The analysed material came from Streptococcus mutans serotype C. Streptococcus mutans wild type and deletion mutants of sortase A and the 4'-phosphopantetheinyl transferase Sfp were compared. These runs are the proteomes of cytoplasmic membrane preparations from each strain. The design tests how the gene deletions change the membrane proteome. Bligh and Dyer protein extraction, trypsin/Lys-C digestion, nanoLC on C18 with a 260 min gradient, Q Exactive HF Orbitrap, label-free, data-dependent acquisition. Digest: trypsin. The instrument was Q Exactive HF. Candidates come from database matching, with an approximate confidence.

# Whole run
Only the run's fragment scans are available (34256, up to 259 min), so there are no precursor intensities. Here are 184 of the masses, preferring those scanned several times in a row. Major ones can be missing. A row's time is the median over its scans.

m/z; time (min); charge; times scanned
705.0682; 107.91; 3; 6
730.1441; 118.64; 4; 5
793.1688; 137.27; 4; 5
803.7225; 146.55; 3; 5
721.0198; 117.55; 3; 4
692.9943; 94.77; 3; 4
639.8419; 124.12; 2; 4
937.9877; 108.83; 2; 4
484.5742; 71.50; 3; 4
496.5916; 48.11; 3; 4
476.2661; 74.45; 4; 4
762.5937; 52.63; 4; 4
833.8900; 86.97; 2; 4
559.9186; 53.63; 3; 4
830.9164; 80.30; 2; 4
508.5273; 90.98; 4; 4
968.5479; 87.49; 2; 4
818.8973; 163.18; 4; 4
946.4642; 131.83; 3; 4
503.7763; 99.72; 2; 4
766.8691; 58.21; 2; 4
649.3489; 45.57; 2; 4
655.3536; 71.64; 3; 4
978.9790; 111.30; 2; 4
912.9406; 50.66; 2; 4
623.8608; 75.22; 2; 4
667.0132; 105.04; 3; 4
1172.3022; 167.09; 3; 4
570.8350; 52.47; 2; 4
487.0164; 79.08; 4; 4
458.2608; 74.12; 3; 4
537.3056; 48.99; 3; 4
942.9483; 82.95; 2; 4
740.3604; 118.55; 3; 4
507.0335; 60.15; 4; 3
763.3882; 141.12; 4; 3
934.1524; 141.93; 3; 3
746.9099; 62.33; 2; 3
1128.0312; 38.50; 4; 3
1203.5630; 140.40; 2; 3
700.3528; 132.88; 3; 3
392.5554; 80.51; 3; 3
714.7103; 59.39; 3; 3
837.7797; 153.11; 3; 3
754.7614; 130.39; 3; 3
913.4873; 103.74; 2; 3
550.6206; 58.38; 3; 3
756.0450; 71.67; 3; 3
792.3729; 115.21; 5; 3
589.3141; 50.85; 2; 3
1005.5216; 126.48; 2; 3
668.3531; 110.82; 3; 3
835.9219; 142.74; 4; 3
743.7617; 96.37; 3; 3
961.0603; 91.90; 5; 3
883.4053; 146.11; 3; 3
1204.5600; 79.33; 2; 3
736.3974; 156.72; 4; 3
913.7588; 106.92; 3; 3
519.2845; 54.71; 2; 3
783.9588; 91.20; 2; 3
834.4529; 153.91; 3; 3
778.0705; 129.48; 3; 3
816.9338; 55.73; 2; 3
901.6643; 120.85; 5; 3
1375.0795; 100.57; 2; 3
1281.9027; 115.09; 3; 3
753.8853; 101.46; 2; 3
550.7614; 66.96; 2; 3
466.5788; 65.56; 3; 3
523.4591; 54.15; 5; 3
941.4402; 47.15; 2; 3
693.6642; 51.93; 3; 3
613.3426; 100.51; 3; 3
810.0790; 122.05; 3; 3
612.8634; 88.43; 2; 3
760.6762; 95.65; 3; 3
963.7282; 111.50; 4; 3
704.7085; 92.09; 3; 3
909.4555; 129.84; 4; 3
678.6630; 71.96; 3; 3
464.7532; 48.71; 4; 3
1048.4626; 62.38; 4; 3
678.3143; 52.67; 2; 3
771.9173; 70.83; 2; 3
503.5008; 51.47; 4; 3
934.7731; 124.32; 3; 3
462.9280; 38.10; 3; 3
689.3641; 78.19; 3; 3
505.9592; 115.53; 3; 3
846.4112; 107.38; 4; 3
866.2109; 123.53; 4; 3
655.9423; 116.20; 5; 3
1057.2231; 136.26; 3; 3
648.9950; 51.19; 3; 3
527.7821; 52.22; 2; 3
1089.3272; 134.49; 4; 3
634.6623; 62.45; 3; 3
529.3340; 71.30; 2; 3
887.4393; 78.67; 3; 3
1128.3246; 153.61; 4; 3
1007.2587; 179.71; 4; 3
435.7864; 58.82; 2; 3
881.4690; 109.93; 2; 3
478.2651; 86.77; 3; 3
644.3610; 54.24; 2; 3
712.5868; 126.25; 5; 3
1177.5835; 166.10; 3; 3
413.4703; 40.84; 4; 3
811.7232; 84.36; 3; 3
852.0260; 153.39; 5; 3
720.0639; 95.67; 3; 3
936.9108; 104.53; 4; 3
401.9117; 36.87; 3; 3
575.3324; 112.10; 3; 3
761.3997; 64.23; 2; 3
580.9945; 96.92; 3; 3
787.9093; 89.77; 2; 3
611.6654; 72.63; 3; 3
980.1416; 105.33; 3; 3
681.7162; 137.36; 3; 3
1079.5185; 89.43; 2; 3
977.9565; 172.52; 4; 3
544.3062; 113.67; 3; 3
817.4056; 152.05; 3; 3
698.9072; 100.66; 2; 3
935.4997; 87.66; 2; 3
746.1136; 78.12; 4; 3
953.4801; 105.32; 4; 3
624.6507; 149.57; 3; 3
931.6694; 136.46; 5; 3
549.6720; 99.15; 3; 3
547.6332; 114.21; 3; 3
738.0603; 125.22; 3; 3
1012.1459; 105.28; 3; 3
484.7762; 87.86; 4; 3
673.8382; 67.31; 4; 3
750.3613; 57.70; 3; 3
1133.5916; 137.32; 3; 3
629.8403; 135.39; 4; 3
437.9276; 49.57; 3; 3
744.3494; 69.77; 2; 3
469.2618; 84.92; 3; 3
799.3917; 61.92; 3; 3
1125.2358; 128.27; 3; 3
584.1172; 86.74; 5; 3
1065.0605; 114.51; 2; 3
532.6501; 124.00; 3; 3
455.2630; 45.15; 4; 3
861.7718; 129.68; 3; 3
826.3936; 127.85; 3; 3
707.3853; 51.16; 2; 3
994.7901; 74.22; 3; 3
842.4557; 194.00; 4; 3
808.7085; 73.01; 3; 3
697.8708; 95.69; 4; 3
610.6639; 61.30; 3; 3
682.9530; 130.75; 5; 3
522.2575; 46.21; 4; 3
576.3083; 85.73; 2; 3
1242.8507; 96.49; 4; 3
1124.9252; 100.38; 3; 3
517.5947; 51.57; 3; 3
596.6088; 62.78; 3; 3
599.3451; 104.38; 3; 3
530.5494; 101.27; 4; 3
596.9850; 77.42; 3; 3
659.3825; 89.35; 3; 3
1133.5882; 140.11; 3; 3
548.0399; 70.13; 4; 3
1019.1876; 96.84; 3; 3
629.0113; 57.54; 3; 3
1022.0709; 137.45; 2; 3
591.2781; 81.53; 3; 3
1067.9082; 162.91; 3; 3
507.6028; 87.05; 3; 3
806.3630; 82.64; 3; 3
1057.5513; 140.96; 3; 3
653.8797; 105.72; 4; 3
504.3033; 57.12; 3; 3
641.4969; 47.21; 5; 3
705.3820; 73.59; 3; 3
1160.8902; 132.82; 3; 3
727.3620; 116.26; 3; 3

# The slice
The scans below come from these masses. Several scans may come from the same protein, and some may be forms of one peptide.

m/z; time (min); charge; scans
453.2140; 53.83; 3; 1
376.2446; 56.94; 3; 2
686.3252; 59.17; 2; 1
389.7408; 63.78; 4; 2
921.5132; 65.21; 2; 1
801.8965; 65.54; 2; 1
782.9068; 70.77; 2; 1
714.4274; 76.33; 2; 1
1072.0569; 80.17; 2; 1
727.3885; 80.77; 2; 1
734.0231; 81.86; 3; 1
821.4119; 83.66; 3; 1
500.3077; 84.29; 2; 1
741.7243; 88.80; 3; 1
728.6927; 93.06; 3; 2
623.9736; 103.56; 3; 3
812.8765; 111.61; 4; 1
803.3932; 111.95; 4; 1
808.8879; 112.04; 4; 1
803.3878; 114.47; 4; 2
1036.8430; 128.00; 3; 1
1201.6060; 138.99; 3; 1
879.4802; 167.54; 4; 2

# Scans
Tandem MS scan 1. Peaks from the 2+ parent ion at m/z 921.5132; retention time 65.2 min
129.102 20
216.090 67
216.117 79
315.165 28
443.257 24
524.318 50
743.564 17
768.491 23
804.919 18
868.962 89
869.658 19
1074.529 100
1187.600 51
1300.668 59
Plausible peptides:
1) KADKVLIGGGMTYTFLK	90%
Source protein: Phosphoglycerate kinase (pgk, Q8DVV2)
Peak assignments: 129.102 [y(1)-18], 315.165 [b(3)], 443.257 [b(4)], 524.318 [b(5)-18], 768.491 [b(7)], 1074.529 [y(10)], 1187.600 [y(11)], 1300.668 [y(12)]

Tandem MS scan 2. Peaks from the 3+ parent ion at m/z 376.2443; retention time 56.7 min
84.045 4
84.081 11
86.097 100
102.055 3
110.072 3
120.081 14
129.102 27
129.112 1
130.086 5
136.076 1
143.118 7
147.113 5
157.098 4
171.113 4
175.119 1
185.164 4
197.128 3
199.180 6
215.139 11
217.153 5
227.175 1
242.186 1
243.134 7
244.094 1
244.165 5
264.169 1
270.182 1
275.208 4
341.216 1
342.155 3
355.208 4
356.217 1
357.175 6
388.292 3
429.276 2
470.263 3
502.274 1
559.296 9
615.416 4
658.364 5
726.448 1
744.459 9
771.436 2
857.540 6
Plausible peptides:
1) IGVIENLLKK	99%
Source protein: Phosphoglycerate kinase (pgk, Q8DVV2)
Peak assignments: 84.045 [imm E-18], 84.081 [imm K-17], 86.097 [imm L/I], 102.055 [imm E], 129.102 [y(1)-18], 130.086 [y(1)-17], 143.118 [a(2)], 147.113 [y(1)], 157.098 [GV internal], 171.113 [b(2)], 199.180 [LL-28 internal], 215.139 [IE-28 internal], 227.175 [LL internal], 242.186 [a(3)], 243.134 [IE internal], 244.094 [EN internal], 270.182 [b(3)], 275.208 [y(2)], 341.216 [NLL internal], 357.175 [IEN internal], 388.292 [y(3)], 429.276 [y(7)^2], 470.263 [IENL internal], 615.416 [y(5)], 726.448 [y(6)-18], 744.459 [y(6)], 857.540 [y(7)]

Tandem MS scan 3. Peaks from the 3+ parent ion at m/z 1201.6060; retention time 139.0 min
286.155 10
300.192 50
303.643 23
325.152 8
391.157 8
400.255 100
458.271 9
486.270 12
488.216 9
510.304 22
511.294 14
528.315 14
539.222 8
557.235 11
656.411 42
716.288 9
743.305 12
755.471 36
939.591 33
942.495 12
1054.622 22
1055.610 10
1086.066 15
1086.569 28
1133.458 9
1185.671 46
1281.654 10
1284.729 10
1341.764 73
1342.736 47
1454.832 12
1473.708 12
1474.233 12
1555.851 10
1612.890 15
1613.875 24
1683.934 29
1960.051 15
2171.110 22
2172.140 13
Plausible peptides:
1) TVVWNGPMGVFENPDFQ(+0.98)AGTIGVMDAIVKQPGVK	90%
Source protein: Phosphoglycerate kinase (pgk, Q8DVV2)
Peak assignments: 286.155 [VW internal], 300.192 [b(3)], 391.157 [FEN internal], 400.255 [y(4)], 486.270 [b(4)], 488.216 [FENP internal], 511.294 [y(5)-17], 528.315 [y(5)], 656.411 [y(6)], 755.471 [y(7)], 939.591 [y(9)], 1054.622 [y(10)], 1086.569 [y(21)^2], 1185.671 [y(11)], 1281.654 [y(24)^2], 1284.729 [y(12)], 1341.764 [y(13)], 1454.832 [y(14)], 1612.890 [y(16)], 1683.934 [y(17)], 1960.051 [y(19)], 2172.140 [y(21)]

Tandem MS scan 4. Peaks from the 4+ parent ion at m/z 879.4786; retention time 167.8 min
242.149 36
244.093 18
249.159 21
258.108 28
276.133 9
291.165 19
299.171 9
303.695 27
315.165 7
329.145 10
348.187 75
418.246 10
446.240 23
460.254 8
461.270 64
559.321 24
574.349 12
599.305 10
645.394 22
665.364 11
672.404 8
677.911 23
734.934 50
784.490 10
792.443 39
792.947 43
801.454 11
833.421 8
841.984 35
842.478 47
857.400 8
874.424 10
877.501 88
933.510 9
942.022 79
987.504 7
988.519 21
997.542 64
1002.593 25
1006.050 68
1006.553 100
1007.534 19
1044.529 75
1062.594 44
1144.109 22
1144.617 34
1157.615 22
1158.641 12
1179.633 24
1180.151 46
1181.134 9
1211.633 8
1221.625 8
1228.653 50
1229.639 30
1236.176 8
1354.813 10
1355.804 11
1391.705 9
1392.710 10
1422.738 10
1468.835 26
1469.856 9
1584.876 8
Plausible peptides:
1) AVAGFLLENEIAYIQEAVDNPVRPFIAILGGSK	99%
Source protein: Phosphoglycerate kinase (pgk, Q8DVV2)
Peak assignments: 242.149 [b(3)], 244.093 [EN internal], 258.108 [QE internal], 276.133 [AGF internal], 291.165 [y(3)], 299.171 [b(4)], 315.165 [LGGS internal], 329.145 [QEA internal], 348.187 [y(4)], 418.246 [a(5)], 446.240 [b(5)], 461.270 [y(5)], 559.321 [b(6)], 574.349 [y(6)], 645.394 [y(7)], 672.404 [b(7)], 677.911 [y(13)^2], 734.934 [y(14)^2], 792.443 [y(15)^2], 792.947 [y(15)^2 M+1], 801.454 [b(8)], 841.984 [y(16)^2], 842.478 [y(16)^2 M+1], 877.501 [y(17)^2], 933.510 [y(18)-17^2], 942.022 [y(18)^2], 997.542 [y(19)-17^2], 1002.593 [y(10)], 1006.050 [y(19)^2], 1006.553 [y(19)^2 M+1], 1044.529 [b(10)], 1062.594 [y(20)^2], 1144.109 [y(21)^2], 1144.617 [y(21)^2 M+1], 1157.615 [b(11)], 1179.633 [y(22)^2], 1211.633 [b(12)-17], 1228.653 [b(12)], 1236.176 [y(23)^2], 1354.813 [y(13)], 1391.705 [b(13)], 1392.710 [b(13) M+1], 1468.835 [y(14)]

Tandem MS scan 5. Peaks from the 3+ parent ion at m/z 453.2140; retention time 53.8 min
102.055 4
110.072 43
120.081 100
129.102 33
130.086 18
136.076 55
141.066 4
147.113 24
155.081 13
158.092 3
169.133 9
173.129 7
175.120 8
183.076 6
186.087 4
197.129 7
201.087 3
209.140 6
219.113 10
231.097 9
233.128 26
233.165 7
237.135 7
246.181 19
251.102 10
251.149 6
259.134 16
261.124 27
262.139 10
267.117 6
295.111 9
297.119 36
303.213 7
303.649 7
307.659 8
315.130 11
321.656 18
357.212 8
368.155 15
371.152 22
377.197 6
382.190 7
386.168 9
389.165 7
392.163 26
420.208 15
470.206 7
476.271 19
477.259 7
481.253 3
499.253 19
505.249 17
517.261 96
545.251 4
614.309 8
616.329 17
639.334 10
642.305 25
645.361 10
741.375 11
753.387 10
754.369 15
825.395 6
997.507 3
Plausible peptides:
1) EANAFADYTEVK	99%
Source protein: Phosphoglycerate kinase (pgk, Q8DVV2)
Peak assignments: 102.055 [a(1)], 120.081 [imm F], 129.102 [y(1)-18], 130.086 [y(1)-17], 136.076 [imm Y], 147.113 [y(1)], 183.076 [b(2)-18], 201.087 [b(2)], 246.181 [y(2)], 297.119 [b(3)-18], 315.130 [b(3)], 357.212 [y(3)-18], 368.155 [b(4)-18], 386.168 [b(4)], 476.271 [y(4)], 639.334 [y(5)], 754.369 [y(6)], 825.395 [y(7)]
Likely interfering peptide: VPYMIHVPGTDK [z=3] - 197.129 [b(2)], 262.139 [y(2)], 420.208 [y(4)], 517.261 [y(5)], 616.329 [y(6)], 741.375 [b(6)], 753.387 [y(7)], 997.507 [y(9)]

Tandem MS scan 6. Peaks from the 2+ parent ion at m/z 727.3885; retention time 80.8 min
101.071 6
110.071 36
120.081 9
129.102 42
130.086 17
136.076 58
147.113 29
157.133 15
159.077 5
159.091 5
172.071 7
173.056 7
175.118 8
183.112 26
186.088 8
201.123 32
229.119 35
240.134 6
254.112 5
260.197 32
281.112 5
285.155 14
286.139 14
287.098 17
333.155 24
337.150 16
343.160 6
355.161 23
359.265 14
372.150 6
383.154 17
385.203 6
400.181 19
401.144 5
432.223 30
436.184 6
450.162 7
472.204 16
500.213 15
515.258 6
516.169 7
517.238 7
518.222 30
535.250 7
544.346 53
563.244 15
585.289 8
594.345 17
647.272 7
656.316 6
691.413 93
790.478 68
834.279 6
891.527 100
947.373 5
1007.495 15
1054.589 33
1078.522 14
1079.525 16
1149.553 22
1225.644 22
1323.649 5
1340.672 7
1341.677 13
Plausible peptides:
1) LDGNYTVFGQVIK	99%
Source protein: Peptidyl-prolyl cis-trans isomerase (SMU_1631, Q8DSX6)
Peak assignments: 101.071 [imm Q], 120.081 [imm F], 129.102 [y(1)-18], 130.086 [y(1)-17], 136.076 [imm Y], 147.113 [y(1)], 172.071 [GN internal], 173.056 [DG internal], 186.088 [GQ internal], 201.123 [a(2)], 229.119 [b(2)], 260.197 [y(2)], 285.155 [GQV internal], 286.139 [b(3)], 287.098 [DGN internal], 333.155 [FGQ internal], 359.265 [y(3)], 383.154 [b(4)-17], 400.181 [b(4)], 432.223 [VFGQ internal], 436.184 [GNYT internal], 450.162 [DGNY internal], 535.250 [a(5)], 544.346 [y(5)], 563.244 [b(5)], 647.272 [b(6)-17], 691.413 [y(6)], 790.478 [y(7)], 891.527 [y(8)], 1054.589 [y(9)], 1225.644 [y(11)], 1323.649 [y(12)-17], 1340.672 [y(12)]

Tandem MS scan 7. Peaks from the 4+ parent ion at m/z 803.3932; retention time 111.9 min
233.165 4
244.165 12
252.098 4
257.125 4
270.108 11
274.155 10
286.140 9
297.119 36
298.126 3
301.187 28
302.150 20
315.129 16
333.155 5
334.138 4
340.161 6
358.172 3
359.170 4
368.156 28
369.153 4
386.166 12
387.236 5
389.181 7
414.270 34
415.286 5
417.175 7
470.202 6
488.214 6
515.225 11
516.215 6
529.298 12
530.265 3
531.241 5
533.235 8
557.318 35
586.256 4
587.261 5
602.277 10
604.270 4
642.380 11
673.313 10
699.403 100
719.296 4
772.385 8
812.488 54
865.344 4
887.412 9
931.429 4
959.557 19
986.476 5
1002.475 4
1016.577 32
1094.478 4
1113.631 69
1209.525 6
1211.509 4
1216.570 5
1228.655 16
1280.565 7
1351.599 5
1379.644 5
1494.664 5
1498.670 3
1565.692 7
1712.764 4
Plausible peptides:
1) EANAFADYTEVKDTEGAAVDPGFLGLDIGPK	99%
Source protein: Phosphoglycerate kinase (pgk, Q8DVV2)
Peak assignments: 244.165 [y(2)], 257.125 [ANA internal], 270.108 [DPG internal], 286.140 [AVD internal], 297.119 [b(3)-18], 301.187 [y(3)], 302.150 [PGF internal], 315.129 [b(3)], 333.155 [NAF internal], 334.138 [FAD internal], 358.172 [a(4)], 368.156 [b(4)-18], 386.166 [b(4)], 414.270 [y(4)], 417.175 [DPGF internal], 515.225 [b(5)-18], 529.298 [y(5)], 533.235 [b(5)], 557.318 [y(11)^2], 586.256 [b(6)-18], 604.270 [b(6)], 642.380 [y(6)], 699.403 [y(7)], 719.296 [b(7)], 812.488 [y(8)], 959.557 [y(9)], 1016.577 [y(10)], 1113.631 [y(11)], 1211.509 [b(11)], 1228.655 [y(12)]

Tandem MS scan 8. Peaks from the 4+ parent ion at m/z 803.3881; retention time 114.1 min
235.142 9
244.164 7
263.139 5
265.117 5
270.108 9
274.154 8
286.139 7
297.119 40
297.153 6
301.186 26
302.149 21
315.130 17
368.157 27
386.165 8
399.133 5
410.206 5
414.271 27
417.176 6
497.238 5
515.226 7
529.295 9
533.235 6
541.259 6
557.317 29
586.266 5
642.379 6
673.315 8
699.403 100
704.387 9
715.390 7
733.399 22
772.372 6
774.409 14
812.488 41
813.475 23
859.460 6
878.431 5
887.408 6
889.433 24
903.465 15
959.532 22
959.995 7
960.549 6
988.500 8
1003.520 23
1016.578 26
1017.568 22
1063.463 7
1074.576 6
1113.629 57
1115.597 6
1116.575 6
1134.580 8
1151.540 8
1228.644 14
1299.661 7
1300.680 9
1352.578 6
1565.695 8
Same precursor as scan 7, but 2 min later. Shared peaks include scan 7's y(5), y(6), y(7), y(8), y(10), y(11), y(11)^2 and y(12).
Plausible peptides:
1) EANAFADYTEVKDTEGAAVDPGFLGLDIGPK	90%
Source protein: Phosphoglycerate kinase (pgk, Q8DVV2)
Peak assignments: 244.164 [y(2)], 265.117 [YT internal], 270.108 [DPG internal], 286.139 [AVD internal], 297.119 [b(3)-18], 301.186 [y(3)], 302.149 [PGF internal], 315.130 [b(3)], 368.157 [b(4)-18], 386.165 [b(4)], 414.271 [y(4)], 417.176 [DPGF internal], 515.226 [b(5)-18], 529.295 [y(5)], 533.235 [b(5)], 557.317 [y(11)^2], 586.266 [b(6)-18], 642.379 [y(6)], 699.403 [y(7)], 812.488 [y(8)], 1016.578 [y(10)], 1113.629 [y(11)], 1228.644 [y(12)]

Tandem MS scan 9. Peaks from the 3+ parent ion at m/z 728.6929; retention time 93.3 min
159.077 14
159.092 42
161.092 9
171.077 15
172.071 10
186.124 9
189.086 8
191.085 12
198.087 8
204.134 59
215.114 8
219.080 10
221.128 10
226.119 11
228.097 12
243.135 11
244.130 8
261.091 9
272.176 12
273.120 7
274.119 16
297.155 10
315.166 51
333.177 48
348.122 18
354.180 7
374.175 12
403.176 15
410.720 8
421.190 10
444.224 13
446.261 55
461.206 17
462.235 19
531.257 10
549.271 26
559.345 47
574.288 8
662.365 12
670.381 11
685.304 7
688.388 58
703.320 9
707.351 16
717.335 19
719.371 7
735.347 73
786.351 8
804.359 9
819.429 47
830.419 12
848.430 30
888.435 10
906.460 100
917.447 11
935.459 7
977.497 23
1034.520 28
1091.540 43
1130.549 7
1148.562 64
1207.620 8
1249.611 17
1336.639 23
Plausible peptides:
1) ADKFSWISTGGGASMELLEGK	99%
Source protein: Phosphoglycerate kinase (pgk, Q8DVV2)
Peak assignments: 159.077 [a(2)], 159.092 [imm W], 161.092 [ST-28 internal], 171.077 [ST-18 internal], 172.071 [GGG internal], 186.124 [y(2)-18], 189.086 [ST internal], 191.085 [SM-28 internal], 204.134 [y(2)], 219.080 [SM internal], 243.135 [EL internal], 244.130 [DK internal], 261.091 [ME internal], 273.120 [TGGG internal], 274.119 [SW internal], 297.155 [b(3)-18], 315.166 [b(3)], 333.177 [y(3)], 348.122 [SME internal], 374.175 [MEL internal], 403.176 [FSW-18 internal], 421.190 [FSW internal], 444.224 [b(4)-18], 446.261 [y(4)], 461.206 [SMEL internal], 462.235 [b(4)], 531.257 [b(5)-18], 549.271 [b(5)], 559.345 [y(5)], 670.381 [y(6)-18], 688.388 [y(6)], 707.351 [a(6)], 717.335 [b(6)-18], 735.347 [b(6)], 804.359 [b(16)-18^2], 819.429 [y(7)], 830.419 [b(7)-18], 848.430 [b(7)], 906.460 [y(8)], 917.447 [b(8)-18], 935.459 [b(8)], 977.497 [y(9)], 1034.520 [y(10)], 1091.540 [y(11)], 1130.549 [y(12)-18], 1148.562 [y(12)], 1249.611 [y(13)], 1336.639 [y(14)]

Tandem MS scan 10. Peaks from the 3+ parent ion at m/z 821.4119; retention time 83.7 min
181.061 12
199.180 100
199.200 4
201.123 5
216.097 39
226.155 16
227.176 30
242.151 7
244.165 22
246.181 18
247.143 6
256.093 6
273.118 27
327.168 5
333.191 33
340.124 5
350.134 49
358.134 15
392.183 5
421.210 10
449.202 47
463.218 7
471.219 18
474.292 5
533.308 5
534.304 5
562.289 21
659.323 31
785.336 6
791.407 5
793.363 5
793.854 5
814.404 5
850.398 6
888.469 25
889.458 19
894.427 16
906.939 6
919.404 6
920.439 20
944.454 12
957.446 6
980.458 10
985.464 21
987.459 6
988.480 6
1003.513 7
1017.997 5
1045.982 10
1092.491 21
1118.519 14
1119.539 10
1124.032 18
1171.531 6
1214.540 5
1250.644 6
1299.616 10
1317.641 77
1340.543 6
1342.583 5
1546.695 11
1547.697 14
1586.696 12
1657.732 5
Plausible peptides:
1) IISDFVIQGGDPKGDGSGGESIWK	90%
Source protein: Peptidyl-prolyl cis-trans isomerase (SMU_1631, Q8DSX6)
Peak assignments: 199.180 [a(2)], 227.176 [b(2)], 333.191 [y(2)], 350.134 [SDF internal], 358.134 [QGGD internal], 449.202 [SDFV internal], 463.218 [ISDF internal], 533.308 [y(4)], 659.323 [y(13)^2], 791.407 [b(16)-18^2], 894.427 [y(18)^2], 920.439 [y(9)], 1092.491 [y(11)], 1118.519 [y(22)^2], 1299.616 [y(13)-18], 1317.641 [y(13)], 1546.695 [y(16)], 1547.697 [y(16) M+1], 1657.732 [y(17)-17]

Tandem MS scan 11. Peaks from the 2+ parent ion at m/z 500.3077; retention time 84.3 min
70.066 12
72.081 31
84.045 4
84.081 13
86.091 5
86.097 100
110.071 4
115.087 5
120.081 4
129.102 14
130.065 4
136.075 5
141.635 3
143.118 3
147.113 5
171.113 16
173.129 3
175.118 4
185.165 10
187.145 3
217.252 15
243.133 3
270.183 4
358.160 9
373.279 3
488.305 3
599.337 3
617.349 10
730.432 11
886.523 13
Compared with scan 2, this peptide measures about 127.11 Da lighter. The peaks in common include that scan's b(2), b(3) and y(1). Moved by the same mass: scan 2's y(5) to 488.305 (y(4) here), y(6) to 617.349 (y(5) here), y(7) to 730.432 (y(6) here).
Plausible peptides:
1) IGVIEN(+0.98)LLK	99%
Source protein: Phosphoglycerate kinase (pgk, Q8DVV2)
Peak assignments: 72.081 [imm V], 84.045 [imm E-18], 84.081 [imm K-17], 86.097 [imm L/I], 129.102 [y(1)-18], 143.118 [a(2)], 147.113 [y(1)], 171.113 [b(2)], 243.133 [IE internal], 270.183 [b(3)], 358.160 [IEN(+0.98) internal], 373.279 [y(3)], 488.305 [y(4)], 599.337 [y(5)-18], 617.349 [y(5)], 730.432 [y(6)], 886.523 [y(8)]

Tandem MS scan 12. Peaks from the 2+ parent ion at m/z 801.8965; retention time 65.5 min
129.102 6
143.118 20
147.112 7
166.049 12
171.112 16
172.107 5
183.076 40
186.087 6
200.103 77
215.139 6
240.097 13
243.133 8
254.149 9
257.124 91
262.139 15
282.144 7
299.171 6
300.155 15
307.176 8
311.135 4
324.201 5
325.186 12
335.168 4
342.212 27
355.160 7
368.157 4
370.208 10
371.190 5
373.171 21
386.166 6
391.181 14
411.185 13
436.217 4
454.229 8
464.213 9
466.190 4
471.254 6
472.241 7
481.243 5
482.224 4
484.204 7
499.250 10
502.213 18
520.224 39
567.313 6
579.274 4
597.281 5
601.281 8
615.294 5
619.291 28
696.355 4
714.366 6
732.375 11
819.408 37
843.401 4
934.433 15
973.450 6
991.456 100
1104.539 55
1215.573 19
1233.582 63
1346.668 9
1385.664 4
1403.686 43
Plausible peptides:
1) AQGIEIGDSLVEEDK	99%
Source protein: Phosphoglycerate kinase (pgk, Q8DVV2)
Peak assignments: 129.102 [y(1)-18], 143.118 [GI-28 internal], 147.112 [y(1)], 171.112 [GI internal], 172.107 [a(2)], 183.076 [b(2)-17], 186.087 [QG internal], 200.103 [b(2)], 215.139 [IE-28 internal], 240.097 [b(3)-17], 243.133 [IE internal], 257.124 [b(3)], 262.139 [y(2)], 282.144 [GIE-18 internal], 299.171 [QGI internal], 300.155 [GIE internal], 342.212 [a(4)], 370.208 [b(4)], 373.171 [y(3)-18], 391.181 [y(3)], 471.254 [a(5)], 481.243 [b(5)-18], 482.224 [b(5)-17], 499.250 [b(5)], 502.213 [y(4)-18], 520.224 [y(4)], 601.281 [y(5)-18], 619.291 [y(5)], 714.366 [y(6)-18], 732.375 [y(6)], 819.408 [y(7)], 934.433 [y(8)], 973.450 [y(9)-18], 991.456 [y(9)], 1104.539 [y(10)], 1215.573 [y(11)-18], 1233.582 [y(11)], 1346.668 [y(12)], 1403.686 [y(13)]

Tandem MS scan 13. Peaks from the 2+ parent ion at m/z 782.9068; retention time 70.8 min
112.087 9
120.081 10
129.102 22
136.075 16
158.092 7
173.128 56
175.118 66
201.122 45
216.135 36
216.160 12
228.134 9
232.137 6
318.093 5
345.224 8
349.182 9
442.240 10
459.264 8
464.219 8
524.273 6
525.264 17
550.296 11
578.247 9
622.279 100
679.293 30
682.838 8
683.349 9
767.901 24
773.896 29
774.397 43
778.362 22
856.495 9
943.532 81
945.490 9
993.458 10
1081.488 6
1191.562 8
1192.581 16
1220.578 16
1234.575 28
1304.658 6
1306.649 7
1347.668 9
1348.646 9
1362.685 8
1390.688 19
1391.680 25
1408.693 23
Plausible peptides:
1) SIIGGGDSAAAAINLGR plus a sodium ion in place of a proton (+21.982 Da), site not determined	90%
Source protein: Phosphoglycerate kinase (pgk, Q8DVV2)
Peak assignments: 112.087 [imm R-17], 158.092 [y(1)-17], 173.128 [a(2)], 175.118 [y(1)], 201.122 [b(2)], 228.134 [IN internal], 232.137 [y(2)], 345.224 [y(3)], 442.240 [y(4)-17], 459.264 [y(4)], 622.279 [b(7)], 682.838 [y(15)^2], 773.896 [parent-18^2], 774.397 [parent-17^2], 856.495 [y(9)], 943.532 [y(10)], 993.458 [b(12)], 1192.581 [a(14)], 1220.578 [b(14)], 1234.575 [y(14)-17], 1347.668 [y(15)-17], 1362.685 [a(16)], 1390.688 [b(16)], 1391.680 [b(16) M+1]

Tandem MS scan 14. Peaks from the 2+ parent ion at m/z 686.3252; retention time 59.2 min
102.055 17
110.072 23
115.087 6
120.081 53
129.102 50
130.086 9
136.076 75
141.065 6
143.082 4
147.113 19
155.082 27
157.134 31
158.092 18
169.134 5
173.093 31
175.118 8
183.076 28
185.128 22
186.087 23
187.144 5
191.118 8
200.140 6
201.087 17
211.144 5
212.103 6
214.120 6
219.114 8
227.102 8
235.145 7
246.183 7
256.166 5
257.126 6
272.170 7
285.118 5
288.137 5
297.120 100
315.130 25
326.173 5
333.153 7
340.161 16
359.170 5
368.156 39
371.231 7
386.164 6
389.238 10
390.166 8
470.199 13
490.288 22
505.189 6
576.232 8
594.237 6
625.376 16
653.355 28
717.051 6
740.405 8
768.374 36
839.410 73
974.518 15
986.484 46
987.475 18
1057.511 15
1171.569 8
Against scan 5, the neutral mass is about 14.02 Da heavier. Shared peaks include that scan's b(2), b(3), b(4), y(1) and y(2). Shifted by that mass: scan 5's y(4) to 490.288, y(5) to 653.355, y(6) to 768.374, y(7) to 839.410.
Plausible peptides:
1) EANAFADYTE(+14.02)VK	90%
Source protein: Phosphoglycerate kinase (pgk, Q8DVV2)
Peak assignments: 102.055 [a(1)], 120.081 [imm F], 129.102 [y(1)-18], 130.086 [y(1)-17], 136.076 [imm Y], 147.113 [y(1)], 158.092 [AN-28 internal], 173.093 [a(2)], 183.076 [b(2)-18], 186.087 [AN internal], 191.118 [AF-28 internal], 201.087 [b(2)], 219.114 [AF internal], 246.183 [y(2)], 257.126 [ANA internal], 297.120 [b(3)-18], 315.130 [b(3)], 333.153 [NAF internal], 368.156 [b(4)-18], 371.231 [y(3)-18], 386.164 [b(4)], 389.238 [y(3)], 490.288 [y(4)], 653.355 [y(5)], 768.374 [y(6)], 839.410 [y(7)], 986.484 [y(8)], 1057.511 [y(9)], 1171.569 [y(10)]

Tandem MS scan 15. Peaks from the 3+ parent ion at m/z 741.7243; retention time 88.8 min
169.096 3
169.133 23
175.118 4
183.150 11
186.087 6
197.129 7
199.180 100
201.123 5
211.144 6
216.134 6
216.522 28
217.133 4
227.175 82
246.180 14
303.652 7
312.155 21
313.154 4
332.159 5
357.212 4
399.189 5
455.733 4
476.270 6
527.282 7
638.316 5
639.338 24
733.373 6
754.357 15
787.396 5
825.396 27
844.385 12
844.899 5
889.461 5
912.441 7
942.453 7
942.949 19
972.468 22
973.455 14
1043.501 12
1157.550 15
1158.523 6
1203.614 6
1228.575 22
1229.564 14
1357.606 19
Relative to scan 5, this peptide measures about 865.53 Da heavier. The peaks in common include scan 5's y(2), y(4), y(5), y(6) and y(7).
Plausible peptides:
1) LILPVDSKEANAFADYTEVK	99%
Source protein: Phosphoglycerate kinase (pgk, Q8DVV2)
Peak assignments: 169.133 [PV-28 internal], 183.150 [LP-28 internal], 186.087 [AN internal], 197.129 [PV internal], 199.180 [a(2)], 211.144 [LP internal], 216.134 [SK internal], 227.175 [b(2)], 246.180 [y(2)], 312.155 [PVD internal], 357.212 [y(3)-18], 399.189 [PVDS internal], 476.270 [y(4)], 527.282 [PVDSK internal], 639.338 [y(5)], 754.357 [y(6)], 825.396 [y(7)], 844.385 [y(15)^2], 942.453 [y(17)^2], 972.468 [y(8)], 1043.501 [y(9)], 1157.550 [y(10)], 1228.575 [y(11)], 1357.606 [y(12)]

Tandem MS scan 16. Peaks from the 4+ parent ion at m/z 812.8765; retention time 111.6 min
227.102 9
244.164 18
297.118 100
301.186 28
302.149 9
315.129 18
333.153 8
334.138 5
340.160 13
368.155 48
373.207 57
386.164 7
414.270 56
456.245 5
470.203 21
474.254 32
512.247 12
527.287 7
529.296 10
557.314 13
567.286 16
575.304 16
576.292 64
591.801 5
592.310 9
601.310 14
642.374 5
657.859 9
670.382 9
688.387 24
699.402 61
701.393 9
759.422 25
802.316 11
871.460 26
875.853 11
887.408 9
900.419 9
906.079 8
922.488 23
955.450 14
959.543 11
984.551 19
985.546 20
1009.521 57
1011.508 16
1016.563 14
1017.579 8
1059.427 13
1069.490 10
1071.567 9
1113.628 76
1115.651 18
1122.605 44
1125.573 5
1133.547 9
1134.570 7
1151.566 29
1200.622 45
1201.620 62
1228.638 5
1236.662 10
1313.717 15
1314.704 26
Compared with scan 7, this peptide measures about 37.93 Da heavier. The peaks in common include that scan's y(5), y(6), y(7), y(9), y(10), y(11), y(11)^2 and y(12).
Plausible peptides:
1) EANAFADYTEVKDTEGAAVDPGFLGLDIGPK with a calcium ion in place of two protons (+37.947 Da) (unlocalised)	90%
Source protein: Phosphoglycerate kinase (pgk, Q8DVV2)
Peak assignments: 244.164 [y(2)], 297.118 [b(3)-18], 301.186 [y(3)], 302.149 [PGF internal], 315.129 [b(3)], 333.153 [NAF internal], 334.138 [FAD internal], 368.155 [b(4)-18], 386.164 [b(4)], 414.270 [y(4)], 529.296 [y(5)], 557.314 [y(11)^2], 642.374 [y(6)], 699.402 [y(7)], 906.079 [y(26)^3], 955.450 [y(19)^2], 959.543 [y(9)], 1016.563 [y(10)], 1059.427 [b(20)-18^2], 1113.628 [y(11)], 1133.547 [y(22)^2], 1228.638 [y(12)]

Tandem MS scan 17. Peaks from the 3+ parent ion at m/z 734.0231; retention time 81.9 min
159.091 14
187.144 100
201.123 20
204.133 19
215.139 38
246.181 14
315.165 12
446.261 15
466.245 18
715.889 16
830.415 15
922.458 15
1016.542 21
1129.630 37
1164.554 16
Against scan 9, this peptide measures about 15.99 Da heavier. Recurring here: scan 9's b(3), y(2) and y(4). Moved by the same mass: scan 9's y(8) to 922.458, y(12) to 1164.554.
Plausible peptides:
1) ADKFSWISTGGGASM(+15.99)ELLEGK	90%
Source protein: Phosphoglycerate kinase (pgk, Q8DVV2)
Peak assignments: 159.091 [imm W], 204.133 [y(2)], 315.165 [b(3)], 446.261 [y(4)], 830.415 [b(7)-18], 922.458 [y(8)], 1164.554 [y(12)]

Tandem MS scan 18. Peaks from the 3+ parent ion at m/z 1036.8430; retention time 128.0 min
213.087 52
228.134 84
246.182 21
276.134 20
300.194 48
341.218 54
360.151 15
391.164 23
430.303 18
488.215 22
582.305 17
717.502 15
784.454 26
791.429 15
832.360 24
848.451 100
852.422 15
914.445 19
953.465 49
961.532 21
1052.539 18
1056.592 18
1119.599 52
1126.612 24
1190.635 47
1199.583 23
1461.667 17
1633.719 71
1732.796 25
Plausible peptides:
1) TVVWNGPMGVFENPDFQAGTIGVM(+15.99)DAIVK	90%
Source protein: Phosphoglycerate kinase (pgk, Q8DVV2)
Peak assignments: 246.182 [y(2)], 300.194 [b(3)], 360.151 [PDF internal], 430.303 [y(4)], 488.215 [FENP internal], 582.305 [b(5)-18], 784.454 [y(8)-64], 791.429 [y(7)], 848.451 [y(8)], 961.532 [y(9)], 1119.599 [y(11)], 1190.635 [y(12)]

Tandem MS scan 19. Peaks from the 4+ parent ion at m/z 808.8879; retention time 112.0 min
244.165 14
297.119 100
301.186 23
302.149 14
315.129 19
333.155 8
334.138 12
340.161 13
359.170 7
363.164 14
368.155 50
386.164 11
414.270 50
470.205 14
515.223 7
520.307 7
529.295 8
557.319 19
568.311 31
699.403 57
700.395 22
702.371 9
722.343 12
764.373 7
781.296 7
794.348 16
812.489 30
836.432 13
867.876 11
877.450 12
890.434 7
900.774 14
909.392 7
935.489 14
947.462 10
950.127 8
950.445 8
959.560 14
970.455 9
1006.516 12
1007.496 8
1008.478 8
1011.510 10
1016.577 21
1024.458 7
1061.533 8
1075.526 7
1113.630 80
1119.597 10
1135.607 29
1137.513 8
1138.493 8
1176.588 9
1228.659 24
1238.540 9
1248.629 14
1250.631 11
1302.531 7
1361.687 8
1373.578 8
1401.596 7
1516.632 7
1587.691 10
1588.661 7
Against scan 7, the neutral mass is about 21.98 Da heavier. The peaks in common include scan 7's y(5), y(7), y(8), y(9), y(10), y(11), y(11)^2 and y(12).
Plausible peptides:
1) EANAFADYTEVKDTEGAAVDPGFLGLDIGPK plus a sodium ion in place of a proton (+21.982 Da), site not determined	90%
Source protein: Phosphoglycerate kinase (pgk, Q8DVV2)
Peak assignments: 244.165 [y(2)], 297.119 [b(3)-18], 301.186 [y(3)], 302.149 [PGF internal], 315.129 [b(3)], 333.155 [NAF internal], 334.138 [FAD internal], 368.155 [b(4)-18], 386.164 [b(4)], 414.270 [y(4)], 515.223 [b(5)-18], 529.295 [y(5)], 557.319 [y(11)^2], 699.403 [y(7)], 812.489 [y(8)], 900.774 [y(26)^3], 947.462 [y(19)^2], 959.560 [y(9)], 1011.510 [y(20)^2], 1016.577 [y(10)], 1113.630 [y(11)], 1228.659 [y(12)]

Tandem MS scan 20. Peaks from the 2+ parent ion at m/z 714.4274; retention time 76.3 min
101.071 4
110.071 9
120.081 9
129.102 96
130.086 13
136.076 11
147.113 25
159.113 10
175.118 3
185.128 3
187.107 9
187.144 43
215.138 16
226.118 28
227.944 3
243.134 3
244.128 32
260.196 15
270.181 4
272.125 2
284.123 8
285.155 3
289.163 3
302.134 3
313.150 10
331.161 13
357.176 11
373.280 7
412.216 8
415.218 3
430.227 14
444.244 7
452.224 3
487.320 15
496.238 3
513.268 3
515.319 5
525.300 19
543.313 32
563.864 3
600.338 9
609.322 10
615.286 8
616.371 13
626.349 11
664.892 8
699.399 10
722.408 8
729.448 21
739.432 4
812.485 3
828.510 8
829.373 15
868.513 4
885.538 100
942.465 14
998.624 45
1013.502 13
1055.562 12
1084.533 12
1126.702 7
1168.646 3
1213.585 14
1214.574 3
Plausible peptides:
1) VSDKIGVIENLLK	99%
Source protein: Phosphoglycerate kinase (pgk, Q8DVV2)
Peak assignments: 129.102 [y(1)-18], 130.086 [y(1)-17], 147.113 [y(1)], 159.113 [a(2)], 187.107 [b(2)], 215.138 [IE-28 internal], 243.134 [IE internal], 244.128 [DK internal], 260.196 [y(2)], 270.181 [IGV internal], 284.123 [b(3)-18], 302.134 [b(3)], 313.150 [SDK-18 internal], 331.161 [SDK internal], 357.176 [IEN internal], 373.280 [y(3)], 412.216 [b(4)-18], 430.227 [b(4)], 444.244 [SDKI internal], 487.320 [y(4)], 515.319 [a(5)], 525.300 [b(5)-18], 543.313 [b(5)], 563.864 [y(10)^2], 600.338 [b(6)], 616.371 [y(5)], 664.892 [y(12)^2], 699.399 [b(7)], 729.448 [y(6)], 812.485 [b(8)], 828.510 [y(7)], 868.513 [y(8)-17], 885.538 [y(8)], 998.624 [y(9)], 1055.562 [b(10)], 1126.702 [y(10)], 1168.646 [b(11)]

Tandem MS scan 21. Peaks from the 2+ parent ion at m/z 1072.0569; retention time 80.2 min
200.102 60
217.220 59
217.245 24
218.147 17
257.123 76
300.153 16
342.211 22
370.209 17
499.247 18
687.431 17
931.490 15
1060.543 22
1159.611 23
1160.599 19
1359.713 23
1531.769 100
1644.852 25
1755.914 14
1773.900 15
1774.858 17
Against scan 12, this peptide measures about 540.32 Da heavier. Shared peaks include scan 12's b(2), b(3), b(4) and b(5). Shifted by that mass: that scan's y(1) to 687.431 (y(6) here), y(3) to 931.490 (y(8) here), y(4) to 1060.543 (y(9) here), y(5) to 1159.611 (y(10) here), y(7) to 1359.713 (y(12) here).
Plausible peptides:
1) AQGIEIGDSLVEEDKLDIAK	99%
Source protein: Phosphoglycerate kinase (pgk, Q8DVV2)
Peak assignments: 200.102 [b(2)], 218.147 [y(2)], 257.123 [b(3)], 300.153 [GIE internal], 342.211 [a(4)], 370.209 [b(4)], 499.247 [b(5)], 687.431 [y(6)], 931.490 [y(8)], 1060.543 [y(9)], 1159.611 [y(10)], 1359.713 [y(12)], 1531.769 [y(14)], 1644.852 [y(15)], 1773.900 [y(16)]

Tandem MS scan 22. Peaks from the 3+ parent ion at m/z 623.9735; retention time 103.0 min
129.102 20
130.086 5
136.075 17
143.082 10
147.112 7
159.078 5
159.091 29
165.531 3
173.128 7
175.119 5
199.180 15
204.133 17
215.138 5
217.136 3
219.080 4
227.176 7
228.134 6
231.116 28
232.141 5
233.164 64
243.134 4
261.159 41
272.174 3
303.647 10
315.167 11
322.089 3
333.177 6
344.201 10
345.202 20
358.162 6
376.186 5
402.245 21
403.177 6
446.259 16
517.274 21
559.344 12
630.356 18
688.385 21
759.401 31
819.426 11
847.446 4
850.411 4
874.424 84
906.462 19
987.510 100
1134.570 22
Relative to scan 9, the neutral mass is about 314.16 Da lighter. Recurring here: scan 9's y(2), y(3), y(4), y(5), y(6), y(7) and y(8).
Plausible peptides:
1) FSWISTGGGASMELLEGK	90%
Source protein: Phosphoglycerate kinase (pgk, Q8DVV2)
Peak assignments: 129.102 [y(1)-18], 130.086 [y(1)-17], 147.112 [y(1)], 159.091 [imm W], 204.133 [y(2)], 315.167 [y(3)-18], 333.177 [y(3)], 403.177 [b(3)-18], 446.259 [y(4)], 559.344 [y(5)], 688.385 [y(6)], 819.426 [y(7)], 906.462 [y(8)]

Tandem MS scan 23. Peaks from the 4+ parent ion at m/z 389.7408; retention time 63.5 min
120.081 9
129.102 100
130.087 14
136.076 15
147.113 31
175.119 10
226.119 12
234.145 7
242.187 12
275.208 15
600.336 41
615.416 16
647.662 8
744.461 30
Compared with scan 20, this peptide measures about 128.09 Da heavier. Shared peaks include scan 20's b(6) and y(1). Shifted by that mass: scan 20's y(4) to 615.416 (y(5) here), y(5) to 744.461 (y(6) here).
Plausible peptides:
1) VSDKIGVIENLLKK	90%
Source protein: Phosphoglycerate kinase (pgk, Q8DVV2)
Peak assignments: 129.102 [y(1)-18], 130.087 [y(1)-17], 147.113 [y(1)], 242.187 [KI internal], 275.208 [y(2)], 600.336 [b(6)], 615.416 [y(5)], 744.461 [y(6)]

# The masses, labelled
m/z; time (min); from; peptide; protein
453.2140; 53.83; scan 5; EANAFADYTEVK; pgk
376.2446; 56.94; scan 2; IGVIENLLKK; pgk
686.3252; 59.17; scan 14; EANAFADYTE(+14.02)VK; pgk
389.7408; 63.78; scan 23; VSDKIGVIENLLKK; pgk
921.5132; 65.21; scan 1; KADKVLIGGGMTYTFLK; pgk
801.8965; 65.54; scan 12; AQGIEIGDSLVEEDK; pgk
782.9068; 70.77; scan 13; SIIGGGDSAAAAINLGR plus a sodium ion in place of a proton (+21.982 Da), site not determined; pgk
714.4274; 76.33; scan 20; VSDKIGVIENLLK; pgk
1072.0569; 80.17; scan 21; AQGIEIGDSLVEEDKLDIAK; pgk
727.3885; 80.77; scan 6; LDGNYTVFGQVIK; Peptidyl-prolyl cis-trans isomerase (Q8DSX6)
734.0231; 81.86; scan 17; ADKFSWISTGGGASM(+15.99)ELLEGK; pgk
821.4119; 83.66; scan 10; IISDFVIQGGDPKGDGSGGESIWK; Peptidyl-prolyl cis-trans isomerase (Q8DSX6)
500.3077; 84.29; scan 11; IGVIEN(+0.98)LLK; pgk
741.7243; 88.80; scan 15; LILPVDSKEANAFADYTEVK; pgk
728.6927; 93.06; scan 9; ADKFSWISTGGGASMELLEGK; pgk
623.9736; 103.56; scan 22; FSWISTGGGASMELLEGK; pgk
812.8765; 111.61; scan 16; EANAFADYTEVKDTEGAAVDPGFLGLDIGPK and a calcium ion in place of two protons (+37.947 Da), position not fixed by the fragments; pgk
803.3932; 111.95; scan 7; EANAFADYTEVKDTEGAAVDPGFLGLDIGPK; pgk
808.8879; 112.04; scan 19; EANAFADYTEVKDTEGAAVDPGFLGLDIGPK, carrying a sodium ion in place of a proton (+21.982 Da) at an undetermined site; pgk
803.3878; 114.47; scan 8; EANAFADYTEVKDTEGAAVDPGFLGLDIGPK; pgk
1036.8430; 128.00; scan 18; TVVWNGPMGVFENPDFQAGTIGVM(+15.99)DAIVK; pgk
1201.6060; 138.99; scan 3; TVVWNGPMGVFENPDFQ(+0.98)AGTIGVMDAIVKQPGVK; pgk
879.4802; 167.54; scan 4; AVAGFLLENEIAYIQEAVDNPVRPFIAILGGSK; pgk

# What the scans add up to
- Scans 1, 2, 3, 4, 5, 7, 8, 9, 11, 12, 13, 14, 15, 16, 17, 18, 19, 20, 21, 22 and 23: 16 peptides of Phosphoglycerate kinase (pgk, Q8DVV2). These scans cover residues 172-254, 264-302 and 316-387 of its 398 residues.
- Scans 6 and 10: 2 peptides of Peptidyl-prolyl cis-trans isomerase (SMU_1631, Q8DSX6). These scans cover residues 108-131 and 206-218 of its 258 residues.